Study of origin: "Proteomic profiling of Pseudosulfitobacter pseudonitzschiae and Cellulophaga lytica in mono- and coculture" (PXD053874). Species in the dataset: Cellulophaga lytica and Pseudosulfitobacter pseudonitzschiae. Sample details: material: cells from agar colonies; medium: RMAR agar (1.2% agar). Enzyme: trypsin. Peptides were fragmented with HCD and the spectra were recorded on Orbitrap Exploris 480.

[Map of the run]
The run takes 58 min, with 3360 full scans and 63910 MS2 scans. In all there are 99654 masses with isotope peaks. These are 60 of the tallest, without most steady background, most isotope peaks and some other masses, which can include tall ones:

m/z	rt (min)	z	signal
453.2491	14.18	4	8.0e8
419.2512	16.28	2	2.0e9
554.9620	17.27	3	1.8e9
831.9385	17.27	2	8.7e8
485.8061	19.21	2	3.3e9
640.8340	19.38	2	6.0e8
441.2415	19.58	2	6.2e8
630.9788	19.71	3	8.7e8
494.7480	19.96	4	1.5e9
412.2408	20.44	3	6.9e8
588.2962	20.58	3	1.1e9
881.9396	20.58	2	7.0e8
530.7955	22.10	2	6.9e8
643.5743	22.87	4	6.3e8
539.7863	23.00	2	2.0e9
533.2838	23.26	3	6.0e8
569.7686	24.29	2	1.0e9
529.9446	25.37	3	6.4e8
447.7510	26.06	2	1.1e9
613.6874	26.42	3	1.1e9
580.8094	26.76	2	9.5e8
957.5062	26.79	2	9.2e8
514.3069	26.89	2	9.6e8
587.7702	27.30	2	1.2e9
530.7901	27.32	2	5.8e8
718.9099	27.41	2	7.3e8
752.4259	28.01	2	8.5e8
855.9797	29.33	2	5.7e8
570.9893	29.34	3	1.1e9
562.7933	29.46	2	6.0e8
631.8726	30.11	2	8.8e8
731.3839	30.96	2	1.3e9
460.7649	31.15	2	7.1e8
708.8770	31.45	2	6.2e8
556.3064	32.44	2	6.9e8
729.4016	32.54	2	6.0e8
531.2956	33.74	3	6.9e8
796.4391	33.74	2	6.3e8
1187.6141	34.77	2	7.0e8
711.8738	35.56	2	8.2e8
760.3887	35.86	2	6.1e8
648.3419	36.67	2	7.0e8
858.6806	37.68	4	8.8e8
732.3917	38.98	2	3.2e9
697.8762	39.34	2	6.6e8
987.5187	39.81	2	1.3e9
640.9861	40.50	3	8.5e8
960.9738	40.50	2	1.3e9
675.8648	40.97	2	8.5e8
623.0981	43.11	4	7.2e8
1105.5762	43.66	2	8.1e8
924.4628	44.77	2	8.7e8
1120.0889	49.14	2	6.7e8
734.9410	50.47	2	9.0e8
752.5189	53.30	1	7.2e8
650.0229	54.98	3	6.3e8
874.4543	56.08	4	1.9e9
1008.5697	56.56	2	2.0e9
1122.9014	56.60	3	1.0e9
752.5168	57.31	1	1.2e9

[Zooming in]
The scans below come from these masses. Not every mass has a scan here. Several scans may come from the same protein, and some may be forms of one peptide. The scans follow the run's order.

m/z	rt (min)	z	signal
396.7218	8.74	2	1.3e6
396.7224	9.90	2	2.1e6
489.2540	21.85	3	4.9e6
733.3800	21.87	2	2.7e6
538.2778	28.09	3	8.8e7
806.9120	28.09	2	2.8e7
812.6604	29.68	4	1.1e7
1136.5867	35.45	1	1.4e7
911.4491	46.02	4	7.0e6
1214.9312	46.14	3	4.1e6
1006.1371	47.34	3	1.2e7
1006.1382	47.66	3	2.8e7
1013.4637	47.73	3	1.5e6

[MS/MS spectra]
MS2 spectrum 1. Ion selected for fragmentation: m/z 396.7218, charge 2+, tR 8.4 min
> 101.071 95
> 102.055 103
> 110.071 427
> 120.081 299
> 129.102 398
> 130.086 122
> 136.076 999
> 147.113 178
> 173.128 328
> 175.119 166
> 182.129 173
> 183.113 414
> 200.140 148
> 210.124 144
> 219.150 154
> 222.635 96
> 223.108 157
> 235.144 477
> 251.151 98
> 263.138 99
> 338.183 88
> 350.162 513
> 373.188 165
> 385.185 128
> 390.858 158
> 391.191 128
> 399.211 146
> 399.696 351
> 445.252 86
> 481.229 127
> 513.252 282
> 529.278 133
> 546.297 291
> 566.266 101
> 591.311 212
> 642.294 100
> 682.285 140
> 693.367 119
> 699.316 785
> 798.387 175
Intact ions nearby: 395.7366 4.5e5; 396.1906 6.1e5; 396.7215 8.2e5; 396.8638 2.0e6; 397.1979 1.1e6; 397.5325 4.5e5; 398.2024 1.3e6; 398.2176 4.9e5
Fragment assignments: y1 +R 175.119; y4 +QAA 445.252; y5 +T 546.297; y6 +F 693.367; y6-H2O++ 338.183; b5-H2O 529.278; a2 219.150; imm(Q) 101.071; imm(F) 120.081
Putative peptide: VFTQAAR
Confidence in the match: 80%

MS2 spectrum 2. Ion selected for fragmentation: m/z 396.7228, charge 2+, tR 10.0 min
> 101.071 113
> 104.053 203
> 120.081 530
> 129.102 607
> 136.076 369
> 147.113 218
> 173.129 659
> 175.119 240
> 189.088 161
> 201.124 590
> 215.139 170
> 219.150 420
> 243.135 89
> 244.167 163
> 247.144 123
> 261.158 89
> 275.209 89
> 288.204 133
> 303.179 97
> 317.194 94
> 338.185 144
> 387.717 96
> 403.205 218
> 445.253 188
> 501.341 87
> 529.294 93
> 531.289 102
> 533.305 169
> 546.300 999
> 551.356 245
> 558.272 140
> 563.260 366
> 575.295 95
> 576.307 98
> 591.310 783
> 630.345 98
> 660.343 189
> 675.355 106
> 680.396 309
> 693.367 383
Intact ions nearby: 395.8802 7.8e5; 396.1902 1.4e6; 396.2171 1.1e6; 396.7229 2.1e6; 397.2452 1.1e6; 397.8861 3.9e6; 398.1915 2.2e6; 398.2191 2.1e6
Fragment assignments: y1 +R 175.119; y3 +AA 317.194; y4 +Q 445.253; y5 +T 546.300; y6 +F 693.367; b2 +VF 247.144; y6-H2O 675.355; y6-H2O++ 338.185; a2 219.150; precursor-H2O++ 387.717; imm(Q) 101.071; imm(F) 120.081
Putative peptide: VFTQAAR
Confidence in the match: 85%

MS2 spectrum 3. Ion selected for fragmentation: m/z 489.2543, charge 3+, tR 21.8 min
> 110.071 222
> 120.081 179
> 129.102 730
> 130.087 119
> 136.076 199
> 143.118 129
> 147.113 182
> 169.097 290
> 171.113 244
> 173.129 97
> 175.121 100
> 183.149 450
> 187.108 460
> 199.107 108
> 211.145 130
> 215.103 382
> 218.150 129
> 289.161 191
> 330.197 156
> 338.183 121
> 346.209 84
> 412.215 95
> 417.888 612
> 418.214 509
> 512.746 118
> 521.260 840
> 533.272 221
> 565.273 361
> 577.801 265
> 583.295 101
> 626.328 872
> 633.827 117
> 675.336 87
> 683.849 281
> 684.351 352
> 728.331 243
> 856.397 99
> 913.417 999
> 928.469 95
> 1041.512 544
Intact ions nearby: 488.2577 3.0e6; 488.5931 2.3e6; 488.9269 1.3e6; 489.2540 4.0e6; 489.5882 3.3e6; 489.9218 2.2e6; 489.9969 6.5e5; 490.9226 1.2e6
Fragment assignments: y1 +R 175.121; y2 +N 289.161; y4 +FE 565.273; y5 +Y 728.331; y6 +Q 856.397; y7 +G 913.417; y8 +K 1041.512; y8++ 521.260; y9++ +I 577.801; y10++ +P 626.328; y10+++ 417.888; b2 +VD 215.103; y8-NH3++ 512.746; a2 187.108; internal PI-CO 183.149; internal PI 211.145; imm(F) 120.081; imm(Y) 136.076
Putative peptide: VDPIKGQYFENR
Confidence in the match: 99%

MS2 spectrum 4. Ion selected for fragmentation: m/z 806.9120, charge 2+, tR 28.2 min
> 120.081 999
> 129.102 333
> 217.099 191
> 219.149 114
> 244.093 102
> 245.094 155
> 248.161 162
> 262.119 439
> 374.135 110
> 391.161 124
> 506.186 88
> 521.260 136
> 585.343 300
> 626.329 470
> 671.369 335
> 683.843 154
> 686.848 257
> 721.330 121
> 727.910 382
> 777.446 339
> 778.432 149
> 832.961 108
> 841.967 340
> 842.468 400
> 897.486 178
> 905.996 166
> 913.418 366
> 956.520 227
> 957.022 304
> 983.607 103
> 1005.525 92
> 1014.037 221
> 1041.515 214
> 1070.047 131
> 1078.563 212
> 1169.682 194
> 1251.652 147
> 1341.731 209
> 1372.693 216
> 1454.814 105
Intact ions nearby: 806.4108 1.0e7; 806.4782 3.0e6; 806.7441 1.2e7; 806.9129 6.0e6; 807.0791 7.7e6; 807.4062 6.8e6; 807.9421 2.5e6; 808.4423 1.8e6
Against scan 3, the neutral mass is about 147.07 Da heavier. The peaks in common include that scan's y7, y8, y8++ and y10++.
Fragment assignments: y7 913.418; y8 +K 1041.515; y8++ 521.260; y10 +PI 1251.652; y10++ 626.329; y11++ +D 683.843; a2 219.149; internal FEN 391.161; imm(F) 120.081
Putative peptide: FVDPIKGQYFENR
Confidence in the match: 90%

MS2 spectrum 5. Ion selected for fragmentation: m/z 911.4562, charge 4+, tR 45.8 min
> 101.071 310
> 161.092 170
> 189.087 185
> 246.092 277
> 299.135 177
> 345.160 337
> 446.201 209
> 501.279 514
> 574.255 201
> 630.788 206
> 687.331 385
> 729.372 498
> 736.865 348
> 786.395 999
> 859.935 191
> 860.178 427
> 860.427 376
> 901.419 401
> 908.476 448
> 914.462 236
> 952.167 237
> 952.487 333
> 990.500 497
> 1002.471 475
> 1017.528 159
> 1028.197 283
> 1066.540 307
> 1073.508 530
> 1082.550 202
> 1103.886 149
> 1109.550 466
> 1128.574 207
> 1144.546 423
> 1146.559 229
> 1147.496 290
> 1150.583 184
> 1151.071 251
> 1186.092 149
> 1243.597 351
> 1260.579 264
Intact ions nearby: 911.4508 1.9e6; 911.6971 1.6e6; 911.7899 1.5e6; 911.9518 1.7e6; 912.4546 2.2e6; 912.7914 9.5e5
Fragment assignments: y16++ 859.935; y17++ +P 908.476; y19++ +AF 1017.528; y21++ +HE 1150.583; y22++ +A 1186.092; y26+++ 914.462; y27+++ +L 952.167; y28+++ +D 990.500; y29+++ +I 1028.197; y30+++ +D 1066.540; y31+++ +E 1109.550; b2 +ST 189.087; b3-H2O 299.135; a2 161.092; internal AWS 345.160; imm(Q) 101.071
Putative peptide: STQEDIDLALDAAHEAFPAWSNASATERSNALLK
Confidence in the match: 90%

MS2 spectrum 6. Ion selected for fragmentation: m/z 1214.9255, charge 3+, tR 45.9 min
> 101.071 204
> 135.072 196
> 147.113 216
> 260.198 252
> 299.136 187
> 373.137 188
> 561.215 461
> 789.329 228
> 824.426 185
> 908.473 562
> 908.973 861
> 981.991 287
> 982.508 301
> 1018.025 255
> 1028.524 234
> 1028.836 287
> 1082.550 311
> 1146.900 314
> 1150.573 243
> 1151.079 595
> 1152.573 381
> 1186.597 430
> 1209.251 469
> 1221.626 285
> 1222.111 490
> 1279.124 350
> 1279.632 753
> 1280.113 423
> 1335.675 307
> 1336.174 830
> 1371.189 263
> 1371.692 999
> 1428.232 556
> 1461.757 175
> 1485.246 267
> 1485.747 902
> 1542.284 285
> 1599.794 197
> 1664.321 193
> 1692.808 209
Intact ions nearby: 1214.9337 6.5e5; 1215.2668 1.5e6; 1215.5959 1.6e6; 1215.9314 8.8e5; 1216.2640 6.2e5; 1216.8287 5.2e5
Fragment assignments: y1 +K 147.113; y2 +L 260.198; y14 1461.757; y15++ +W 824.426; y17++ +PA 908.473; y21++ 1150.573; y23++ +AA 1221.626; y24++ +D 1279.124; y25++ +L 1335.675; y26++ +A 1371.189; y28++ +DL 1485.246; b5 561.215; b7 +ID 789.329; b3-H2O 299.136; precursor-NH3+++ 1209.251; internal QED 373.137; imm(Q) 101.071; y17++ iso1 908.973; y21++ iso1 1151.079; y24++ iso1 1279.632; y25++ iso1 1336.174; y28++ iso1 1485.747
Putative peptide: STQEDIDLALDAAHEAFPAWSNASATERSNALLK
Confidence in the match: 90%

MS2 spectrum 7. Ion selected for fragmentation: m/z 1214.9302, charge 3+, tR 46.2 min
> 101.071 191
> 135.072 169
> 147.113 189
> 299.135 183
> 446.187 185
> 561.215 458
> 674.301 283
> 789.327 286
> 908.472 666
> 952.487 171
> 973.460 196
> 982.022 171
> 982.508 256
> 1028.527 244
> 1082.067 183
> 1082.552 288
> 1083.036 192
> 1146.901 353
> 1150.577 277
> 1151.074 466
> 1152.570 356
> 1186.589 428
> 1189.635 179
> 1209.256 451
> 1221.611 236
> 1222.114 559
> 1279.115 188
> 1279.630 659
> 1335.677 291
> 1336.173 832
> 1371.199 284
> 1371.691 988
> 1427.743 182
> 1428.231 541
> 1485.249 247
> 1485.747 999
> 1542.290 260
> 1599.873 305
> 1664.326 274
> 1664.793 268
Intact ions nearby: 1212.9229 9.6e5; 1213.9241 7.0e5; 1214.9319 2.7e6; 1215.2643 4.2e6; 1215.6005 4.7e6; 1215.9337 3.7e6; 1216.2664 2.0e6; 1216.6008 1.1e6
Same precursor as scan 6 and at about the same time. Recurring here: that scan's y1, y17++, y21++, y23++, y24++, y25++, y26++ and y28++.
Fragment assignments: y1 +K 147.113; y11 1189.635; y17++ 908.472; y18++ +F 982.022; y20++ +EA 1082.067; y21++ +H 1150.577; y23++ +AA 1221.611; y24++ +D 1279.115; y25++ +L 1335.677; y26++ +A 1371.199; y27++ +L 1427.743; y28++ +D 1485.249; b4 446.187; b5 +D 561.215; b6 +I 674.301; b7 +D 789.327; b9 +LA 973.460; b3-H2O 299.135; precursor-NH3+++ 1209.256; imm(Q) 101.071; y21++ iso1 1151.074; y23++ iso1 1222.114; y25++ iso1 1336.173
Putative peptide: STQEDIDLALDAAHEAFPAWSNASATERSNALLK
Confidence in the match: 90%

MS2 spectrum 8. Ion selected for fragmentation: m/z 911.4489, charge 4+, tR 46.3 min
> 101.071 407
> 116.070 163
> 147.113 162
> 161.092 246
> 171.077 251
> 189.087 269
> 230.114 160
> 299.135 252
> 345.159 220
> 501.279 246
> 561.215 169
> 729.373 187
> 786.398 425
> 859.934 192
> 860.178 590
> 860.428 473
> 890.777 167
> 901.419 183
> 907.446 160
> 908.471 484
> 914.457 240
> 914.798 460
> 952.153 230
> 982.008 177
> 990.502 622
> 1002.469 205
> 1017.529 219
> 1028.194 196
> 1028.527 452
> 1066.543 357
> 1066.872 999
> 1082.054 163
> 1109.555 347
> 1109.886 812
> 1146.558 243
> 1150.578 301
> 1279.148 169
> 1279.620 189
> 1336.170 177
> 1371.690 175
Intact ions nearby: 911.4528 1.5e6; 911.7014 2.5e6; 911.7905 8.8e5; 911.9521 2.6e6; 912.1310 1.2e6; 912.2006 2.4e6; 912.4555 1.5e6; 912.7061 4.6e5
The same neutral mass as scan 7, in a different charge state and at about the same time. The peaks in common include scan 7's b5, y1, y17++, y18++, y20++ and y21++.
Fragment assignments: y1 +K 147.113; y16++ 859.934; y17++ +P 908.471; y18++ +F 982.008; y19++ +A 1017.529; y20++ +E 1082.054; y21++ +H 1150.578; y24++ +DAA 1279.148; y25+++ +L 890.777; y26+++ +A 914.457; y27+++ +L 952.153; y28+++ +D 990.502; y29+++ +I 1028.194; y30+++ +D 1066.543; y31+++ +E 1109.555; b2 +ST 189.087; b5 +QED 561.215; b2-H2O 171.077; b3-H2O 299.135; a2 161.092; internal TQ 230.114; internal AWS 345.159; imm(Q) 101.071; y26+++ iso1 914.798; y29+++ iso1 1028.527; y30+++ iso1 1066.872; y31+++ iso1 1109.886
Putative peptide: STQEDIDLALDAAHEAFPAWSNASATERSNALLK
Confidence in the match: 90%

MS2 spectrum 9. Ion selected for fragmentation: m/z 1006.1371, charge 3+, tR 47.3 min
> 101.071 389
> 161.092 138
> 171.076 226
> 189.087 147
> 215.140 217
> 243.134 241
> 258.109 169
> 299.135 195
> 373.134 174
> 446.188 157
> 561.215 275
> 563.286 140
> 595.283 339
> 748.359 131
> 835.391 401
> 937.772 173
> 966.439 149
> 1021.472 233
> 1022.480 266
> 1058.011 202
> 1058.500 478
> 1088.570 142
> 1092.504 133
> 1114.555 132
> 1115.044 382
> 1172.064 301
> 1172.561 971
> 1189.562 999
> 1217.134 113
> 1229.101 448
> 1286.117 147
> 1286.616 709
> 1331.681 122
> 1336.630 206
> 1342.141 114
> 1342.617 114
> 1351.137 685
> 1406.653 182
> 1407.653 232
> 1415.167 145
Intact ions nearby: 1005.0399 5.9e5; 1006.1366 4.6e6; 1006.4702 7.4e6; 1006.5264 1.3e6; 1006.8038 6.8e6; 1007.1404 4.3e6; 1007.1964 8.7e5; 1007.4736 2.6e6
Relative to scan 6, the neutral mass is about 626.37 Da lighter. Recurring here: that scan's b5. Shifted by that mass, divided by the ion's charge: scan 6's y14 to 835.391 (y8 here), y17++ to 595.283 (y11++ here), y25++ to 1022.480 (y19++ here), y28++ to 1172.064 (y22++ here).
Fragment assignments: y7 748.359; y8 +S 835.391; y9 +W 1021.472; y10 +A 1092.504; y11 +P 1189.562; y11++ 595.283; y12 +F 1336.630; y13 +A 1407.653; y19++ 1022.480; y22++ +DLA 1172.064; y24++ +DI 1286.117; b2 +ST 189.087; b4 +QE 446.188; b5 +D 561.215; b2-H2O 171.076; b3-H2O 299.135; a2 161.092; internal QE 258.109; internal QED 373.134; imm(Q) 101.071
Putative peptide: STQEDIDLALDAAHEAFPAWSNASATER
Confidence in the match: 99%

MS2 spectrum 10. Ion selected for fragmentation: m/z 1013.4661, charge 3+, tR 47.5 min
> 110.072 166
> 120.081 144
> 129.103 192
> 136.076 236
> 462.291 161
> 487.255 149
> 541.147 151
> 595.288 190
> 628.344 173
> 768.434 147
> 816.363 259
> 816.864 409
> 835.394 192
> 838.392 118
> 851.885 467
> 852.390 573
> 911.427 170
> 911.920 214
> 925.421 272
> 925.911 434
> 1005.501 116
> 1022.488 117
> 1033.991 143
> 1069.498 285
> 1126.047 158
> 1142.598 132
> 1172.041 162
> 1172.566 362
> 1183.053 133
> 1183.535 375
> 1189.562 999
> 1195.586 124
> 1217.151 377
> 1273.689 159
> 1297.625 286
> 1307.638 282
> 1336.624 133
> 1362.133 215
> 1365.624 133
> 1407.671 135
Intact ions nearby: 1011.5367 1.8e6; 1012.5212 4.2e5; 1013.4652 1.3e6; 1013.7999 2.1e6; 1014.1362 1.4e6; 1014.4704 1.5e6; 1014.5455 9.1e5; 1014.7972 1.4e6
Fragment assignments: y8 835.394; y11 +PAW 1189.562; y11++ 595.288; y12 +F 1336.624; y13 +A 1407.671; y19++ 1022.488; y22++ +DLA 1172.041; b13 1365.624; b15++ +HE 816.363; b16++ +A 851.885; b17++ +F 925.421; imm(H) 110.072; imm(F) 120.081; b15++ iso1 816.864; b16++ iso1 852.390
Putative peptide: STQEDIDLALDAAHEAFPAWSNASATER, carrying a sodium ion in place of a proton (+21.982 Da) at an undetermined site
Confidence in the match: 40%

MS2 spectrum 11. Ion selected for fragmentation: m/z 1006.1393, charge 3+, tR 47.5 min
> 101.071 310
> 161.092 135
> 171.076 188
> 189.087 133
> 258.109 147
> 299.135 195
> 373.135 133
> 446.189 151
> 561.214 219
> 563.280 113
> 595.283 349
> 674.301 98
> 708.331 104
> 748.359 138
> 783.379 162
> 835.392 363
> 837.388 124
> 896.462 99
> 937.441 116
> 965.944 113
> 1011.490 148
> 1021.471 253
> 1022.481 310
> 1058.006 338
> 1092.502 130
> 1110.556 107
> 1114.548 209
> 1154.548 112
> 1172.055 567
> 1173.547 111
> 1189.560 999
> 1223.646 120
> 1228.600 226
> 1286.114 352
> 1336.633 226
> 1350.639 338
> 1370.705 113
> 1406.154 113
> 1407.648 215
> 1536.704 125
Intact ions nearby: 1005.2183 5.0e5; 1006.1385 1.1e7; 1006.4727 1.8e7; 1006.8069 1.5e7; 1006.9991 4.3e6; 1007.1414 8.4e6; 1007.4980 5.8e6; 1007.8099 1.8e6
Same precursor as scan 9 and at about the same time. Shared peaks include that scan's y9, y10, y11, y11++, y12, y19++, y22++ and y24++.
Fragment assignments: y5 563.280; y7 +NA 748.359; y8 +S 835.392; y9 +W 1021.471; y10 +A 1092.502; y11 +P 1189.560; y11++ 595.283; y12 +F 1336.633; y14 +EA 1536.704; y15++ +H 837.388; y18++ +DAA 965.944; y19++ +L 1022.481; y20++ +A 1058.006; y21++ +L 1114.548; y22++ +D 1172.055; y23++ +I 1228.600; y24++ +D 1286.114; y25++ +E 1350.639; b2 +ST 189.087; b4 +QE 446.189; b5 +D 561.214; b6 +I 674.301; y26-NH3++ 1406.154; b2-H2O 171.076; b3-H2O 299.135; a2 161.092; internal QE 258.109; internal QED 373.135; imm(Q) 101.071
Putative peptide: STQEDIDLALDAAHEAFPAWSNASATER
Confidence in the match: 99%
Likely co-fragmented peptide: VNENWFLVDLPGYGYAR (2+), giving y7 783.379; y8 896.462; y9 1011.490; y10 1110.556; y11 1223.646; y12 1370.705

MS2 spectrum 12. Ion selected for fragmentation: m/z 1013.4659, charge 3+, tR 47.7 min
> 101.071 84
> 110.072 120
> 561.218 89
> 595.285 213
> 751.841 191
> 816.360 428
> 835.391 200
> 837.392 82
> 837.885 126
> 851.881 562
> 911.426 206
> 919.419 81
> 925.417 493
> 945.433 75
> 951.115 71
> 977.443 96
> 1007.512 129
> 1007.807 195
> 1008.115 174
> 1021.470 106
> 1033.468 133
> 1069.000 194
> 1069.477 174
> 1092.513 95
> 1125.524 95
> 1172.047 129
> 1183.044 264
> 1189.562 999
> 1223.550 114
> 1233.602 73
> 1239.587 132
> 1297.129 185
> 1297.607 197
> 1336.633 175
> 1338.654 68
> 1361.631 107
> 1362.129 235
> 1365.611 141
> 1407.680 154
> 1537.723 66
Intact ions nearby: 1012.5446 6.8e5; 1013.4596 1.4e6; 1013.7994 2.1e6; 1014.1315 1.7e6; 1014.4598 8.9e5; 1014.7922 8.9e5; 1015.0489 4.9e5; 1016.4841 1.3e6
Compared with scan 11, the neutral mass is about 21.98 Da heavier. Shared peaks include that scan's b5, y8, y9, y10, y11, y11++, y12 and y15++. Shifted by that mass, divided by the ion's charge: scan 11's y19++ to 1033.468, y20++ to 1069.000, y21++ to 1125.524, y22++ to 1183.044, y23++ to 1239.587.
Fragment assignments: y8 835.391; y9 +W 1021.470; y10 +A 1092.513; y11 +P 1189.562; y11++ 595.285; y12 +F 1336.633; y13 +A 1407.680; y15++ +HE 837.392; y19++ 1033.468; y20++ +A 1069.000; y21++ +L 1125.524; y22++ +D 1183.044; y23++ +I 1239.587; y25++ +ED 1361.631; b5 561.218; b11 1223.550; b13 +AA 1365.611; b14++ +H 751.841; b15++ +E 816.360; b16++ +A 851.881; b17++ +F 925.417; precursor-NH3+++ 1007.807; imm(Q) 101.071; imm(H) 110.072; y25++ iso1 1362.129
Putative peptide: STQEDIDLALDAAHEAFPAWSNASATER with a sodium ion in place of a proton (+21.982 Da) (unlocalised)
Confidence in the match: 90%

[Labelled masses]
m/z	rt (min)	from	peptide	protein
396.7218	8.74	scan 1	VFTQAAR (uncertain)	Aldehyde Dehydrogenase (F0RIE5), if the peptide is right
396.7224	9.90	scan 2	VFTQAAR	Aldehyde Dehydrogenase (F0RIE5)
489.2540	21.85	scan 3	VDPIKGQYFENR	Aldehyde Dehydrogenase (F0RIE5)
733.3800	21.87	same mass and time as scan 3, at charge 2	VDPIKGQYFENR	Aldehyde Dehydrogenase (F0RIE5)
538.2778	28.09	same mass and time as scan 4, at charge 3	FVDPIKGQYFENR	Aldehyde Dehydrogenase (F0RIE5)
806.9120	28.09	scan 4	FVDPIKGQYFENR	Aldehyde Dehydrogenase (F0RIE5)
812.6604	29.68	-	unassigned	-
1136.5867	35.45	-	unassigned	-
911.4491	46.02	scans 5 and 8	STQEDIDLALDAAHEAFPAWSNASATERSNALLK	Aldehyde Dehydrogenase (F0RIE5)
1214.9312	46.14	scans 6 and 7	STQEDIDLALDAAHEAFPAWSNASATERSNALLK	Aldehyde Dehydrogenase (F0RIE5)
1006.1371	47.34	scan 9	STQEDIDLALDAAHEAFPAWSNASATER	Aldehyde Dehydrogenase (F0RIE5)
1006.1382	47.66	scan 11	STQEDIDLALDAAHEAFPAWSNASATER	Aldehyde Dehydrogenase (F0RIE5)
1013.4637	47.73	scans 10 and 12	STQEDIDLALDAAHEAFPAWSNASATER, carrying a sodium ion in place of a proton (+21.982 Da) at an undetermined site	Aldehyde Dehydrogenase (F0RIE5)

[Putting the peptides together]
- Scans 2, 3, 4, 5, 6, 7, 8, 9, 11 and 12: 5 peptides of Aldehyde Dehydrogenase (Celly_1449, F0RIE5). These scans cover residues 21-33 and 40-80 of its 500 residues. Scans 1 and 10 may belong here too.